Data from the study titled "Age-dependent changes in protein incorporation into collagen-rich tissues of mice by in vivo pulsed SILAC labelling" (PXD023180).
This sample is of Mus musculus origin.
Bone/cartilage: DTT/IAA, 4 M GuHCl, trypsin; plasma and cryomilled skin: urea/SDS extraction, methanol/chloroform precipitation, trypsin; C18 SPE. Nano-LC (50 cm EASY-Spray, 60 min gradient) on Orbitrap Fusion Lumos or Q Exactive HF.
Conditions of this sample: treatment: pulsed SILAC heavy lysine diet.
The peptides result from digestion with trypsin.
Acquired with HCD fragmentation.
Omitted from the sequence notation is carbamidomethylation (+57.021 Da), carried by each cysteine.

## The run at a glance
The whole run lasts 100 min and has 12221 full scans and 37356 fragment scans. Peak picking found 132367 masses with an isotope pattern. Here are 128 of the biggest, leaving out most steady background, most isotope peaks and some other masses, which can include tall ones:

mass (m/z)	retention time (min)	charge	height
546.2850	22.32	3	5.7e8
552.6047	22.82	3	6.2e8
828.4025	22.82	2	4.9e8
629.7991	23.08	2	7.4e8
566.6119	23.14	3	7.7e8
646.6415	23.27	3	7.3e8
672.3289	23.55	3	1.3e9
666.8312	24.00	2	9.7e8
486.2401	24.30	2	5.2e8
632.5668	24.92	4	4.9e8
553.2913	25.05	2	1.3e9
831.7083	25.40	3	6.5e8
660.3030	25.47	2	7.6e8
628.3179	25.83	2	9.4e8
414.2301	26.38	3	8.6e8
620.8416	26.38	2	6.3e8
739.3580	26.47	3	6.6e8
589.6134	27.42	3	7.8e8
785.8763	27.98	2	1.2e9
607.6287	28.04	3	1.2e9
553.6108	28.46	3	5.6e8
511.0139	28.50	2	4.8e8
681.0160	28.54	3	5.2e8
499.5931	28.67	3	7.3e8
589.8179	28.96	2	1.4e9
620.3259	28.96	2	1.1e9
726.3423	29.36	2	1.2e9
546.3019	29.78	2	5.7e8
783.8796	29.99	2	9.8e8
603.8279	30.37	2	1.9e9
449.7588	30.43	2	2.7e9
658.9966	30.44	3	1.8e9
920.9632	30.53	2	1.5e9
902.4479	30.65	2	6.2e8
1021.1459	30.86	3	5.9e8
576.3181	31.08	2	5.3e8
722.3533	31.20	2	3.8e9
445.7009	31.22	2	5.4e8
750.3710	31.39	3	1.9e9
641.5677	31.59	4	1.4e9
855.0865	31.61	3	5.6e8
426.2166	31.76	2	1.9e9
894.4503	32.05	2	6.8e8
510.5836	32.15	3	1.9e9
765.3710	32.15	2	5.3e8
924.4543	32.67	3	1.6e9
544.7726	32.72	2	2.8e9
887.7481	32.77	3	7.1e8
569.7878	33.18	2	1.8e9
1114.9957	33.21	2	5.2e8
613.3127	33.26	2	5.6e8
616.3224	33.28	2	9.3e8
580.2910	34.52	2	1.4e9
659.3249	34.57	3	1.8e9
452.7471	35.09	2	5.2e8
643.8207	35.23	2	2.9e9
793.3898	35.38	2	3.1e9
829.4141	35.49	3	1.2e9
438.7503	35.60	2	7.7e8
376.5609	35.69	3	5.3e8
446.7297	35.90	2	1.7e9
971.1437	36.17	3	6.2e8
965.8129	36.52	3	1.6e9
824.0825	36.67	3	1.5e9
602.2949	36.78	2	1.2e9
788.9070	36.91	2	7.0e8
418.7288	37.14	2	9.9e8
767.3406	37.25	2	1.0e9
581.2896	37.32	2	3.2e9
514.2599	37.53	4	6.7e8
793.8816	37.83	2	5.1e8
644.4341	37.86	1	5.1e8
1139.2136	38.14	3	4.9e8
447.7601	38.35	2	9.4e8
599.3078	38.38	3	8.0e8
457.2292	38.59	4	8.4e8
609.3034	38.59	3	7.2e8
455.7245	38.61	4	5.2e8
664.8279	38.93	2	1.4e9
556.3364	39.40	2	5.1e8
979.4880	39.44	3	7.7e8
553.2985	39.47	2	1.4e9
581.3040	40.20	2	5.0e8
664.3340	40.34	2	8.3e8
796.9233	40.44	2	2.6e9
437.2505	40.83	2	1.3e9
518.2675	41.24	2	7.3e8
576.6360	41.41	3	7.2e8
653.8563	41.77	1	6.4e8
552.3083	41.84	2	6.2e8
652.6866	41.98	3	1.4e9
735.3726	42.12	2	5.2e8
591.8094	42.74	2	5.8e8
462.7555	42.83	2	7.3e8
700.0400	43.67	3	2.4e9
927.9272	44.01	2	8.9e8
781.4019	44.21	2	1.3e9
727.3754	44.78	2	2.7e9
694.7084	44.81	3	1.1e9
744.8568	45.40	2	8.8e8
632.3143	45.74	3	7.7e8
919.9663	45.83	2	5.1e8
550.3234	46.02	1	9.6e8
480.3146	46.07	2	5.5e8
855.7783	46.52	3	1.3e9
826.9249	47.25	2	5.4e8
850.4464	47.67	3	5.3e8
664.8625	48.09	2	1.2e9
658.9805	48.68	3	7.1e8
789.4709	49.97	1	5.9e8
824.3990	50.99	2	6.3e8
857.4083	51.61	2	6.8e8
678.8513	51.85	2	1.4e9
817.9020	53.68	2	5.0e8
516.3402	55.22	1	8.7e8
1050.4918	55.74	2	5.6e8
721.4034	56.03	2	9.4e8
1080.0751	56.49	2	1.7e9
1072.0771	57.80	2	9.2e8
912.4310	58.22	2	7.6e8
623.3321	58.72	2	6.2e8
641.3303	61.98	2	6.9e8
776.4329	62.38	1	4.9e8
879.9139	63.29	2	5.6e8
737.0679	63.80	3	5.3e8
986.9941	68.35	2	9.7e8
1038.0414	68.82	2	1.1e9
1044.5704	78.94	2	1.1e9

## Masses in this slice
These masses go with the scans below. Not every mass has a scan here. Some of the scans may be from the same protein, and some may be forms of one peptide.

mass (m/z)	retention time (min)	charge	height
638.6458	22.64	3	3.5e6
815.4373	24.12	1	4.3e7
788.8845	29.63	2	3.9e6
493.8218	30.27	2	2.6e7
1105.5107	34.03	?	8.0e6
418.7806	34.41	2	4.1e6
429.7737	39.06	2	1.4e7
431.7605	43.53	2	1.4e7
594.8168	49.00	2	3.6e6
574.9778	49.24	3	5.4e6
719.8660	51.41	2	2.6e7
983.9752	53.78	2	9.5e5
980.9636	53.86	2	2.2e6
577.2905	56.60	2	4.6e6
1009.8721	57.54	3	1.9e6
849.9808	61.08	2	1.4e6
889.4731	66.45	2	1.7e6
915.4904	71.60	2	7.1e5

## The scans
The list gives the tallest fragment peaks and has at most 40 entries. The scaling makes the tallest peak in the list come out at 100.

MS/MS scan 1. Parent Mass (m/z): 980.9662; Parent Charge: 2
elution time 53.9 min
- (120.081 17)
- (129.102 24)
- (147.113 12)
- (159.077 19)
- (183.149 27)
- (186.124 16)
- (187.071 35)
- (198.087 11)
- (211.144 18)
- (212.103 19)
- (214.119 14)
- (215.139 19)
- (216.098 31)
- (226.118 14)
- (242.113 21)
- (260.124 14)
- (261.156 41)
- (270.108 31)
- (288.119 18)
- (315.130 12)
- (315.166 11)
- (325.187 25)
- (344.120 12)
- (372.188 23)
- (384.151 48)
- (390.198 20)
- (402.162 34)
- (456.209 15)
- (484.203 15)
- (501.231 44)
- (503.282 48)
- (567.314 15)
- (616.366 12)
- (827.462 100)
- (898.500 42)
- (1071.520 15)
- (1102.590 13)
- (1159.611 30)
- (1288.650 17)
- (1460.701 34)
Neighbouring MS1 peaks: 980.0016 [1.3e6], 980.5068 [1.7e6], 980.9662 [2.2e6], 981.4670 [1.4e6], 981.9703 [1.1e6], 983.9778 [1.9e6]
Labelled peaks: 147.11 [y1], 261.16 [y2], 390.20 [y3], 503.28 [y4], 616.37 [y5], 827.46 [y7], 898.50 [y8], 1102.59 [y10], 1159.61 [y11], 1288.65 [y12], 1460.70 [y14], 187.07 [b2], 288.12 [b3], 402.16 [b4], 501.23 [b5], 129.10 [y1-H2O], 372.19 [y3-H2O], 270.11 [b3-H2O], 384.15 [b4-H2O], 484.20 [b5-NH3], 159.08 [a2], 260.12 [a3], 186.12 [int. NV-CO], 198.09 [int. TN-H2O], 212.10 [int. PN], 214.12 [int. NV], 216.10 [int. TN], 315.17 [int. TNV], 325.19 [int. PNI], 567.31 [int. PNILE], 120.08 [imm. F]
Sequence: DATNVGDEGGFAPNILENK (very high, 99%)
From: Alpha-enolase (Eno1, P17182)

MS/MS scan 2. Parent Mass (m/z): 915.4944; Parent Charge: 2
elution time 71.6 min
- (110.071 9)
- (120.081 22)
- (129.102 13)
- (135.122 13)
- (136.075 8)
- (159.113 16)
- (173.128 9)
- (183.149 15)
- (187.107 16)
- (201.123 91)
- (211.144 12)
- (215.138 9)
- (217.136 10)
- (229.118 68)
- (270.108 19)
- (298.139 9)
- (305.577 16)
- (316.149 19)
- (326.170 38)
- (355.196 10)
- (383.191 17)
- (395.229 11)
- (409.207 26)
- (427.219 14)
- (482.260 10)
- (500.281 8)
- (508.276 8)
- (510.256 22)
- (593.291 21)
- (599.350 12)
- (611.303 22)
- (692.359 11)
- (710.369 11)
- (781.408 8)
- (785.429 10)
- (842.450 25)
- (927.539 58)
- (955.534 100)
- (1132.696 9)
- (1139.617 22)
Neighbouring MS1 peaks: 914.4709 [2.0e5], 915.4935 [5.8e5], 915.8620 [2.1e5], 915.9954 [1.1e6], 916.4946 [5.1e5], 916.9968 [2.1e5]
Labelled peaks: 500.28 [b4], 599.35 [b5], 785.43 [b6], 842.45 [b7], 955.53 [b8], 1139.62 [b10], 927.54 [a8], 298.14 [int. DTV-H2O], 316.15 [int. DTV], 326.17 [int. PID], 355.20 [int. GIPS], 395.23 [int. IPSP], 427.22 [int. PIDT], 510.26 [int. PSPID], 611.30 [int. PSPIDT], 120.08 [imm. F]
Sequence: RITEVWGIPSPIDTVF (high, 85%) or anything else (very low, 15%)
From: Proteoglycan 4 (Prg4, Q9JM99)

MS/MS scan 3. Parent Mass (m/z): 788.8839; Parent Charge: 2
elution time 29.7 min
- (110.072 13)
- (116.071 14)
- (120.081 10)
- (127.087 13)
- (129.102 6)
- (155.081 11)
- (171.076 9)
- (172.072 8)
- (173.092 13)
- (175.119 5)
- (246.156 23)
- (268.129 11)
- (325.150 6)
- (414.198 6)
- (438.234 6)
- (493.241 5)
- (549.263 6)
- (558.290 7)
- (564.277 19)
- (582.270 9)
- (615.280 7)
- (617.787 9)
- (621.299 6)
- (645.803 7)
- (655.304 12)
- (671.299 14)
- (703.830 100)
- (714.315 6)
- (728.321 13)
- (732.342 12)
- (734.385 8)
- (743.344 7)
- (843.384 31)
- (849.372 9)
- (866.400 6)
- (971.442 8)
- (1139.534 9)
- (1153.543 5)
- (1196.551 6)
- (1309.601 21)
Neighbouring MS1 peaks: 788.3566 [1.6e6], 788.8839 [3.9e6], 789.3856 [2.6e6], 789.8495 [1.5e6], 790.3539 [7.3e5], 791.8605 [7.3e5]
Labelled peaks: 175.12 [y1], 671.30 [b7], 728.32 [b8], 732.34 [y6-NH3], 621.30 [y12-H2O^2], 120.08 [imm. F]
Sequence: DQAGVAEGPGFCPLR picked at isotope +3 (very low, 35%) or anything else (moderate, 65%)
From: Collagen type V alpha 3 chain (Col5a3, Q9JLI2), if the peptide is right

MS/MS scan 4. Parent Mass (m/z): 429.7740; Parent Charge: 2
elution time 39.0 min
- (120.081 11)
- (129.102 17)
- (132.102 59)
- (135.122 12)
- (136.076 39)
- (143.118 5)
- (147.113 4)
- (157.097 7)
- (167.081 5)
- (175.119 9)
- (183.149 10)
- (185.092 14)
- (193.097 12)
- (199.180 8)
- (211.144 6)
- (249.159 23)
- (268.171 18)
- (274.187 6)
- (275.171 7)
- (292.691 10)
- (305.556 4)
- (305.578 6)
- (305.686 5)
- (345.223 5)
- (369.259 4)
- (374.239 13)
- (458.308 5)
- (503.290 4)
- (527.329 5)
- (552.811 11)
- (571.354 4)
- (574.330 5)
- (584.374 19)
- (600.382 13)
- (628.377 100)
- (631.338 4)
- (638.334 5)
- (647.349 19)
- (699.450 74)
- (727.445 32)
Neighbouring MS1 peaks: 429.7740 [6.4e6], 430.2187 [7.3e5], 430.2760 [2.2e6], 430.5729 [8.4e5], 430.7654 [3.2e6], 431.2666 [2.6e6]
Labelled peaks: 132.10 [y1], 369.26 [b3], 571.35 [b5], 628.38 [b6], 727.45 [b7], 305.69 [b6-H2O^2], 600.38 [a6], 699.45 [a7]
Sequence: RLVTTGVL (high, 90%)
From: Histone H1.0 (H1-0, P10922)

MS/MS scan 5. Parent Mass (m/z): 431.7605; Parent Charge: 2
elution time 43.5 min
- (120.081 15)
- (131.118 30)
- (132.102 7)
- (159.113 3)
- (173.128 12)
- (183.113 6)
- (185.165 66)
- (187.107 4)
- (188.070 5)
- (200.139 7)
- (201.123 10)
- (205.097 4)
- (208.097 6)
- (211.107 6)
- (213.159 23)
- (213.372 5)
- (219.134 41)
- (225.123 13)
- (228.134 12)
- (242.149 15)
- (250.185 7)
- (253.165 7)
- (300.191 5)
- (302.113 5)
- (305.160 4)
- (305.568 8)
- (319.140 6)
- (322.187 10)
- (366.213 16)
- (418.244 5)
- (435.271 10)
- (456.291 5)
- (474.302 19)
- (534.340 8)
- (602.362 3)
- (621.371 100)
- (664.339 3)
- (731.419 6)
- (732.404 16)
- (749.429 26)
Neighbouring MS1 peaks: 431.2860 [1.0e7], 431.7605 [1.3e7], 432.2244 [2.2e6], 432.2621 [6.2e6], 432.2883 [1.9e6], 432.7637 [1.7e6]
Labelled peaks: 322.19 [y2], 435.27 [y3], 534.34 [y4], 621.37 [y5], 749.43 [y6], 242.15 [b2], 305.16 [y2-NH3], 418.24 [y3-NH3], 731.42 [y6-H2O], 732.40 [y6-NH3], 366.21 [y6-H2O^2], 225.12 [b2-NH3], 159.11 [int. SV-CO], 185.17 [int. VI-CO], 187.11 [int. SV], 213.16 [int. VI], 300.19 [int. SVI], 120.08 [imm. F]
Sequence: LQSVIFR (very high, 99%)
From: Guanine nucleotide-binding protein G(q) subunit alpha (Gnaq, P21279)

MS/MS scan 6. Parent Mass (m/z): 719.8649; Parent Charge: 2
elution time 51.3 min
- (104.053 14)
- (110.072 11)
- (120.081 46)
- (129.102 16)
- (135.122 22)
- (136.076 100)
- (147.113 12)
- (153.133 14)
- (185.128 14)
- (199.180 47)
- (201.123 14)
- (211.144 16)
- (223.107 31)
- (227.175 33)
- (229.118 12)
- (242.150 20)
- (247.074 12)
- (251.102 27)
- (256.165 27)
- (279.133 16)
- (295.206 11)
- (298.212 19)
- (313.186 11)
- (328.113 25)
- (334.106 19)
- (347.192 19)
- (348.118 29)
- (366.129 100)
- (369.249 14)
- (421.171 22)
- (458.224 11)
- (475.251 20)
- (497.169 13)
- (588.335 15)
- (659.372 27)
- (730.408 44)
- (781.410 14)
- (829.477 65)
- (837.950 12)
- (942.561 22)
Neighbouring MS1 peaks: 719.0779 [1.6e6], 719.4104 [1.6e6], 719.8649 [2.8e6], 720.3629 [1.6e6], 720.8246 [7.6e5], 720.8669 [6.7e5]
Labelled peaks: 147.11 [y1], 347.19 [y3], 475.25 [y4], 588.34 [y5], 659.37 [y6], 730.41 [y7], 829.48 [y8], 942.56 [y9], 251.10 [b2], 366.13 [b3], 497.17 [b4], 129.10 [y1-H2O], 458.22 [y4-NH3], 348.12 [b3-H2O], 223.11 [a2], 185.13 [int. AI], 242.15 [int. IQ], 247.07 [int. DM], 256.17 [int. AAI], 313.19 [int. AIQ], 334.11 [int. SDM], 104.05 [imm. M], 136.08 [imm. Y]
Sequence: YSDMIVAAIQAEK (very high, 99%)
From: Histone H1.0 (H1-0, P10922)

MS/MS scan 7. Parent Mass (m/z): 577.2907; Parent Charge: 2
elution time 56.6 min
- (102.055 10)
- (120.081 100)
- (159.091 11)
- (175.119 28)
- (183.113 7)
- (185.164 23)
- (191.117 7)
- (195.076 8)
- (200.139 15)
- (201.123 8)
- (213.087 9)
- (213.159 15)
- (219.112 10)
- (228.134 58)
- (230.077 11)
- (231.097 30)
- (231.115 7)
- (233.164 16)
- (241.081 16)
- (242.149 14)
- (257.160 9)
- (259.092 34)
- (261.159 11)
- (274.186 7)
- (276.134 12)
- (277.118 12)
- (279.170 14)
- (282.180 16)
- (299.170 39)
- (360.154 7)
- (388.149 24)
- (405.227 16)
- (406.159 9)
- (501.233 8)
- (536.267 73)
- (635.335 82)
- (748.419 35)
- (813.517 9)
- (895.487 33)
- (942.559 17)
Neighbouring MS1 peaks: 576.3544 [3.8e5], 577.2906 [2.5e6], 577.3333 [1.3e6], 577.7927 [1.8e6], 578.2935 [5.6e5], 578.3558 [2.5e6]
Labelled peaks: 175.12 [y1], 274.19 [y2], 405.23 [y3], 536.27 [y4], 635.34 [y5], 748.42 [y6], 895.49 [y7], 259.09 [b2], 406.16 [b3], 257.16 [y2-NH3], 241.08 [b2-H2O], 388.15 [b3-H2O], 501.23 [b4-H2O], 102.06 [a1], 231.10 [a2], 185.16 [int. LV-CO], 213.16 [int. LV], 231.12 [int. VM], 233.16 [int. FL-CO], 261.16 [int. FL], 277.12 [int. EF], 120.08 [imm. F]
Sequence: EEFLVMMVR (very high, 99%)
From: Troponin C, skeletal muscle (Tnnc2, P20801)

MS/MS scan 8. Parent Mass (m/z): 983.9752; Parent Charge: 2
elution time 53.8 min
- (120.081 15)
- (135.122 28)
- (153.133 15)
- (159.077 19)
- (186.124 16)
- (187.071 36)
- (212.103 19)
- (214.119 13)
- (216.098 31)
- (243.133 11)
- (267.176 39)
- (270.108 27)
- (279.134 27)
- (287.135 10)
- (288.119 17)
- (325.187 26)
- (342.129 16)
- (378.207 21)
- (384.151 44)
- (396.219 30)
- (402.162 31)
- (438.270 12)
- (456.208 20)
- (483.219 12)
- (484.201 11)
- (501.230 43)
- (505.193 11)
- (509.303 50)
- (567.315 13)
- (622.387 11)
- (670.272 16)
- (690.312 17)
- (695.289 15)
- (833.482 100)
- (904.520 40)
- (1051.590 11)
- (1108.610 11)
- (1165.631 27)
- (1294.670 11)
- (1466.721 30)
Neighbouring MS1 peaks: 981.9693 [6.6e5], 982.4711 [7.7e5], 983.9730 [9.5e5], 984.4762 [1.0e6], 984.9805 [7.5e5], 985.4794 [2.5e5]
Compared with scan 1, the neutral mass is about 6.02 Da heavier. Recurring here: that scan's b2, b3, b4 and b5. Moved by the same mass: scan 1's y1 to 153.13, y2 to 267.18, y3 to 396.22, y4 to 509.30, y5 to 622.39.
Labelled peaks: 153.13 [y1], 267.18 [y2], 396.22 [y3], 509.30 [y4], 622.39 [y5], 833.48 [y7], 904.52 [y8], 1051.59 [y9], 1108.61 [y10], 1165.63 [y11], 1294.67 [y12], 1466.72 [y14], 187.07 [b2], 288.12 [b3], 402.16 [b4], 501.23 [b5], 135.12 [y1-H2O], 378.21 [y3-H2O], 270.11 [b3-H2O], 384.15 [b4-H2O], 483.22 [b5-H2O], 484.20 [b5-NH3], 159.08 [a2], 186.12 [int. NV-CO], 212.10 [int. PN], 214.12 [int. NV], 216.10 [int. TN], 243.13 [int. LE], 287.14 [int. ATN], 325.19 [int. PNI], 438.27 [int. PNIL], 567.32 [int. PNILE], 120.08 [imm. F]
Sequence: DATNVGDEGGFAPNILENK[Label:13C(6)] (very high, 99%)
From: Alpha-enolase (Eno1, P17182)

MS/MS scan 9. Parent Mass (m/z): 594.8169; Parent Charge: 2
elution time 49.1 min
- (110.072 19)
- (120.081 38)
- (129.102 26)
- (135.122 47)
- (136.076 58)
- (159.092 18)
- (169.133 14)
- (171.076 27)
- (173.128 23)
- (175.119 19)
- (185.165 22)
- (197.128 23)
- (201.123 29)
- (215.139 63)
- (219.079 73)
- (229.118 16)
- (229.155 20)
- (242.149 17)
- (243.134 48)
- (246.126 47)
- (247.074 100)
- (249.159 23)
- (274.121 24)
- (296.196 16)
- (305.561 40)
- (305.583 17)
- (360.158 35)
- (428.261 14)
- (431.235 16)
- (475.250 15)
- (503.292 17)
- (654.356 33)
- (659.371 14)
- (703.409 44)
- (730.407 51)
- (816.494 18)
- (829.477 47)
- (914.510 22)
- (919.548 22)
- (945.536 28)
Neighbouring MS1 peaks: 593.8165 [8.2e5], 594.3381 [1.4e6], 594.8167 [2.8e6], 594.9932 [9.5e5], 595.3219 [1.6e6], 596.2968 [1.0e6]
Relative to scan 6, the neutral mass is about 250.10 Da lighter. Shared peaks include that scan's y4, y6, y7 and y8. Shifted by that mass: that scan's b4 to 247.07 (b2 here).
Labelled peaks: 475.25 [y4], 659.37 [y6], 730.41 [y7], 829.48 [y8], 247.07 [b2], 360.16 [b3], 129.10 [y1-H2O], 219.08 [a2], 242.15 [int. VAA]
Sequence: DMIVAAIQAEK (very high, 99%)
From: Histone H1.0 (H1-0, P10922)

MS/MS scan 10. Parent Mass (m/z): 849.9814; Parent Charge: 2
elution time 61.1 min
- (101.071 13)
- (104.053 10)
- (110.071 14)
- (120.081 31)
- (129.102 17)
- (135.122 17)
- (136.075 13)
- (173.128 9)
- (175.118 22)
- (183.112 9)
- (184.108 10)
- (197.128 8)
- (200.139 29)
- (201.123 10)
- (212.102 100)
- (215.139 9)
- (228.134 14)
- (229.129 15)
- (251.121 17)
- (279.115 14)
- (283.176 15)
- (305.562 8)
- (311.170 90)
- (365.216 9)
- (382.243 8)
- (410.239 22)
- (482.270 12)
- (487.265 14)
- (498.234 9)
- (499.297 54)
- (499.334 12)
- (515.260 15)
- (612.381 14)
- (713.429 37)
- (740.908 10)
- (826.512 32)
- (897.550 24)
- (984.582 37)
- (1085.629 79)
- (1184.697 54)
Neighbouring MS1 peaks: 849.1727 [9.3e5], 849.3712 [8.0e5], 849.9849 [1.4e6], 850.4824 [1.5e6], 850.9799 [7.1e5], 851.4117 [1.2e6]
Labelled peaks: 175.12 [y1], 499.30 [y4], 612.38 [y5], 713.43 [y6], 826.51 [y7], 897.55 [y8], 984.58 [y9], 1085.63 [y10], 1184.70 [y11], 515.26 [b5], 482.27 [y4-NH3], 498.23 [b5-NH3], 487.27 [a5], 173.13 [int. VT-CO], 183.11 [int. VT-H2O], 184.11 [int. PN-CO], 197.13 [int. IT-H2O], 200.14 [int. NI-CO], 201.12 [int. VT], 212.10 [int. PN], 215.14 [int. IT], 228.13 [int. NI], 311.17 [int. PNV], 410.24 [int. PNVV], 120.08 [imm. F]
Sequence: GFPNVVTSAITLPNIR (very high, 99%)
From: Proteoglycan 4 (Prg4, Q9JM99)

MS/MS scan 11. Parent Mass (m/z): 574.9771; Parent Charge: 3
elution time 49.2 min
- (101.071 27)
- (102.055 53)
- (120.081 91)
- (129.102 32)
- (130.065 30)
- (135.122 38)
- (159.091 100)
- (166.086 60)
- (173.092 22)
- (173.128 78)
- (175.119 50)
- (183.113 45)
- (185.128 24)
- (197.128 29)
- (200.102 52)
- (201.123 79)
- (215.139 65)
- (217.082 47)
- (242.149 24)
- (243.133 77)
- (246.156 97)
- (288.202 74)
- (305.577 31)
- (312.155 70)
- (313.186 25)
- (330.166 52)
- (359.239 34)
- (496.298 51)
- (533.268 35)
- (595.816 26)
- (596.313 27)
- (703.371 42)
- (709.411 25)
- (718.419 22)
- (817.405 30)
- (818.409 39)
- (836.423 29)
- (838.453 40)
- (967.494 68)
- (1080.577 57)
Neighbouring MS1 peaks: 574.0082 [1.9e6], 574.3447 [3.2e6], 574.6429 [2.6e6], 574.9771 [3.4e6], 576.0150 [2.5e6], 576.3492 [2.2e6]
Labelled peaks: 175.12 [y1], 246.16 [y2], 533.27 [y5], 703.37 [y7], 836.42 [b8], 818.41 [b8-H2O]
Sequence: VDNHIGISIAGLTADAR (high, 90%)
From: Proteasome subunit alpha type-1 (Psma1, Q9R1P4)

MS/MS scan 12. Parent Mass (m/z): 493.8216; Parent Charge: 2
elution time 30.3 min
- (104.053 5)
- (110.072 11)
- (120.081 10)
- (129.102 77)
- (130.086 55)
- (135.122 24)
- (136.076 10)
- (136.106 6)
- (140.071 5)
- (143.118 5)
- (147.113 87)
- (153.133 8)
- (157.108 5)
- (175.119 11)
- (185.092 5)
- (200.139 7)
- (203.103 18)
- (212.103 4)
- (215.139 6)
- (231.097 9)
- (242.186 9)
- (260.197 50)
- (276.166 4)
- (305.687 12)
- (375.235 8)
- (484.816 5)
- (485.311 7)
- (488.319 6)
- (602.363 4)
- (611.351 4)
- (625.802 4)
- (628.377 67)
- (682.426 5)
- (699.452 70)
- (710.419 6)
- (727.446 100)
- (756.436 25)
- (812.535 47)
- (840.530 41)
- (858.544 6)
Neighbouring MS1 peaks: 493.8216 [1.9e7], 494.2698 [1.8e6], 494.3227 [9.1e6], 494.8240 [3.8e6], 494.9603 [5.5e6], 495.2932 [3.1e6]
Relative to scan 4, this peptide measures about 128.10 Da heavier. Shared peaks include scan 4's b6 and b7. Shifted by that mass: scan 4's y1 to 260.20 (y2 here).
Labelled peaks: 147.11 [y1], 260.20 [y2], 628.38 [b6], 727.45 [b7], 840.53 [b8], 129.10 [y1-H2O], 130.09 [y1-NH3], 242.19 [y2-H2O], 611.35 [b6-NH3], 305.69 [b6-H2O^2], 710.42 [b7-NH3], 699.45 [a7], 812.54 [a8], 484.82 [p-H2O^2], 485.31 [p-NH3^2], 185.09 [int. TT-H2O], 203.10 [int. TT]
Sequence: RLVTTGVLK (high, 90%)
From: Histone H1.0 (H1-0, P10922)

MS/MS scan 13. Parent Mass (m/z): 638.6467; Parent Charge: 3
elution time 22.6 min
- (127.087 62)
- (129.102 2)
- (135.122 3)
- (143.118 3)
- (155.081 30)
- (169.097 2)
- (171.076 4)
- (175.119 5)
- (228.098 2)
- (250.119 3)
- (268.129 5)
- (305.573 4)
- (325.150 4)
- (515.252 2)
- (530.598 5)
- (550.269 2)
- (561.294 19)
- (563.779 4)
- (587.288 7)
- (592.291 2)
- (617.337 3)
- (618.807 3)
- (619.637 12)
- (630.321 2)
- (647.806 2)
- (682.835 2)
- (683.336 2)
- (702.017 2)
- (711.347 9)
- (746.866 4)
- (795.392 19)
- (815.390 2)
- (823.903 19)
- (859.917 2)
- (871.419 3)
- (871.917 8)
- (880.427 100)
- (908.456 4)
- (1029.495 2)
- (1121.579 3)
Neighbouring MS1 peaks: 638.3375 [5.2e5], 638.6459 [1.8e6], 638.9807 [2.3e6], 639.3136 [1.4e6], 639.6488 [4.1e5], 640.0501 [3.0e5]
Labelled peaks: 175.12 [y1], 746.87 [y15^2], 795.39 [y16^2], 823.90 [y17^2], 880.43 [y18^2], 587.29 [y18^3], 619.64 [y19^3], 155.08 [b2], 268.13 [b3], 325.15 [b4], 815.39 [y17-NH3^2], 871.42 [y18-H2O^2], 871.92 [y18-NH3^2], 250.12 [b3-H2O], 127.09 [a2], 171.08 [int. P[Oxidation]G]
Sequence: GPP[Oxidation]GPP[Oxidation]GPPGEQGLP[Oxidation]GIEGR (very low, 10%) or GPP[Oxidation]GPPGPP[Oxidation]GEQGLP[Oxidation]GIEGR (very low, 10%) or GPP[Oxidation]GPP[Oxidation]GPP[Oxidation]GEQGLPGIEGR (very low, 10%) or anything else (moderate, 70%)
From: Collagen type V alpha 3 chain (Col5a3, Q9JLI2), if the peptide is right

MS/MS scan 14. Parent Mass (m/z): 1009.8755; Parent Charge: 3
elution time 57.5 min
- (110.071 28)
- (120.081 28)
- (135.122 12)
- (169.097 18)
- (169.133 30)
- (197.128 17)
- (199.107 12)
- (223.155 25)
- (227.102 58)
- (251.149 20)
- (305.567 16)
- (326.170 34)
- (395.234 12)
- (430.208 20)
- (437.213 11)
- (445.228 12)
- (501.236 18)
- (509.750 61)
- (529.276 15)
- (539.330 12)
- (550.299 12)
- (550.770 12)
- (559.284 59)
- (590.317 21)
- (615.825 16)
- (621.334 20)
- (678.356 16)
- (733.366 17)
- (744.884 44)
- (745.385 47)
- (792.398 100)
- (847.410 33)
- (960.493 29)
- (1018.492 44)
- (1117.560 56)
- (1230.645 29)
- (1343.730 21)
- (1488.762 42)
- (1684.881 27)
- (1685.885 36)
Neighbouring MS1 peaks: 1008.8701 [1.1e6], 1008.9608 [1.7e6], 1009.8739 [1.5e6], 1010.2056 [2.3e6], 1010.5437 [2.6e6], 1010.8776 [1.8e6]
Labelled peaks: 395.23 [y4], 733.37 [y8], 847.41 [y9], 960.49 [y10], 1488.76 [y15], 744.88 [y15^2], 1684.88 [y17], 251.15 [b2], 437.21 [b4], 550.30 [b5], 621.33 [b6], 678.36 [b7], 792.40 [b8], 445.23 [b9^2], 1018.49 [b10], 509.75 [b10^2], 1117.56 [b11], 559.28 [b11^2], 1230.65 [b12], 615.83 [b12^2], 1343.73 [b13], 135.12 [y1-H2O], 501.24 [b10-NH3^2], 550.77 [b11-NH3^2], 223.16 [a2], 169.10 [int. PA], 169.13 [int. PV-CO], 197.13 [int. PV], 199.11 [int. PE-CO], 227.10 [int. PE], 326.17 [int. PEV], 430.21 [int. PAFN], 529.28 [int. PAFNV], 110.07 [imm. H], 120.08 [imm. F], 745.39 [y15^2 13C], 1685.89 [y17 13C]
Sequence: HIADLAGNPEVILPVPAFNVINGGSHAGNK[Label:13C(6)] (very high, 99%)
From: Alpha-enolase (Eno1, P17182)

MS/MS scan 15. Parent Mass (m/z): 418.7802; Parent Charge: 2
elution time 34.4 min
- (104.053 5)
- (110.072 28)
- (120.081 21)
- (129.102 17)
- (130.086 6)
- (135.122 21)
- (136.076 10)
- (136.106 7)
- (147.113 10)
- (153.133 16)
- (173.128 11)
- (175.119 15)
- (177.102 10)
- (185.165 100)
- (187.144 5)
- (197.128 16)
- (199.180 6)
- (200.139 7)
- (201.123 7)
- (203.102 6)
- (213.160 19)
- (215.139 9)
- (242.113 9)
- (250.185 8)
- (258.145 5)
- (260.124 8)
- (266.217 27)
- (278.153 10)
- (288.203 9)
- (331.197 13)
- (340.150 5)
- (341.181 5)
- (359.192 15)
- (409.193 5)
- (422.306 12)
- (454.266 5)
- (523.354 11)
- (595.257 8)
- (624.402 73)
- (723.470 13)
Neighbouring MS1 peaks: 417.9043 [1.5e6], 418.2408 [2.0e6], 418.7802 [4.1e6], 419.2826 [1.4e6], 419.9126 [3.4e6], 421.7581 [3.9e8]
Labelled peaks: 153.13 [y1], 266.22 [y2], 422.31 [y4], 523.35 [y5], 624.40 [y6], 723.47 [y7], 213.16 [b2], 135.12 [y1-H2O], 136.11 [y1-NH3], 454.27 [b5-H2O], 185.17 [a2], 173.13 [int. VT-CO], 201.12 [int. VT], 203.10 [int. TT], 242.11 [int. TTG-H2O], 258.15 [int. TGV], 260.12 [int. TTG], 359.19 [int. VTTG]
Sequence: LVTTGVLK[Label:13C(6)] (very high, 99%)
From: Histone H1.0 (H1-0, P10922)

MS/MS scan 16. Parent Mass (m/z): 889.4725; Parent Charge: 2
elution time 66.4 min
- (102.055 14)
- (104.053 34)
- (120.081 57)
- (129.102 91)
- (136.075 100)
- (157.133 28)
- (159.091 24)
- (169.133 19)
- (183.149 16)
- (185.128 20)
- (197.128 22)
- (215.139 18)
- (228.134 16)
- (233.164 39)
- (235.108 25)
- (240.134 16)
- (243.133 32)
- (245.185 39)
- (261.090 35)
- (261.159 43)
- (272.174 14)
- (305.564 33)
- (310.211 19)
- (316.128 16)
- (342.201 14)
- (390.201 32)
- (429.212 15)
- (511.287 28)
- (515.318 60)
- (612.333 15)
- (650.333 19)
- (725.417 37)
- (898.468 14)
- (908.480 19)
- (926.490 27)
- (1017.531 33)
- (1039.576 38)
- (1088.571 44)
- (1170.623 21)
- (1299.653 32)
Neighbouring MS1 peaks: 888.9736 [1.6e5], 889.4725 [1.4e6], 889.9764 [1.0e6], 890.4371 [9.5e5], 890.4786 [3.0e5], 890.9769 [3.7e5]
Labelled peaks: 245.19 [y2], 612.33 [b6], 725.42 [b7], 926.49 [b10], 1039.58 [b11], 1170.62 [b12], 1299.65 [b13], 650.33 [b13^2], 908.48 [b10-H2O], 511.29 [b11-H2O^2], 228.13 [int. LGG], 102.06 [imm. E], 104.05 [imm. M], 136.08 [imm. Y]
Sequence: SGEKPLLGGSLMEYAIL (high, 90%)
From: Heterochromatin protein 1-binding protein 3 (Hp1bp3, Q3TEA8)

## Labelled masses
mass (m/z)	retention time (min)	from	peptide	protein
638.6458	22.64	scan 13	GPP[Oxidation]GPP[Oxidation]GPPGEQGLP[Oxidation]GIEGR (only a guess)	Col5a3, if the peptide is right
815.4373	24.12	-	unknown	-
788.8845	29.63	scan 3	DQAGVAEGPGFCPLR picked at isotope +3 (only a guess)	Col5a3, if the peptide is right
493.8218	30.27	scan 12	RLVTTGVLK	H1-0
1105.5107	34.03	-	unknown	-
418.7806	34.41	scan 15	LVTTGVLK[Label:13C(6)]	H1-0
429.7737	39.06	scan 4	RLVTTGVL	H1-0
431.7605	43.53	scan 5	LQSVIFR	Gnaq
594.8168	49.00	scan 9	DMIVAAIQAEK	H1-0
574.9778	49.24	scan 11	VDNHIGISIAGLTADAR	Psma1
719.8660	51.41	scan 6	YSDMIVAAIQAEK	H1-0
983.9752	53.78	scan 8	DATNVGDEGGFAPNILENK[Label:13C(6)]	Eno1
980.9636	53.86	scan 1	DATNVGDEGGFAPNILENK	Eno1
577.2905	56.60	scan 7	EEFLVMMVR	Tnnc2
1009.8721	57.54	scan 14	HIADLAGNPEVILPVPAFNVINGGSHAGNK[Label:13C(6)]	Eno1
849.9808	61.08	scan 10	GFPNVVTSAITLPNIR	Prg4
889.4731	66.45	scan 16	SGEKPLLGGSLMEYAIL	Hp1bp3
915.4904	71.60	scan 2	RITEVWGIPSPIDTVF	Prg4

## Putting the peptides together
- Scans 1, 8 and 14: 2 peptides of Alpha-enolase (Eno1, P17182). These scans cover residues 133-162 and 203-221 of its 434 residues.
- Scans 2 and 10: 2 peptides of Proteoglycan 4 (Prg4, Q9JM99). These scans cover residues 833-848 and 995-1010 of its 1054 residues.
- Scans 4, 6, 9, 12 and 15: 5 peptides of Histone H1.0 (H1-0, P10922). These scans cover residues 28-40 and 74-82 of its 194 residues.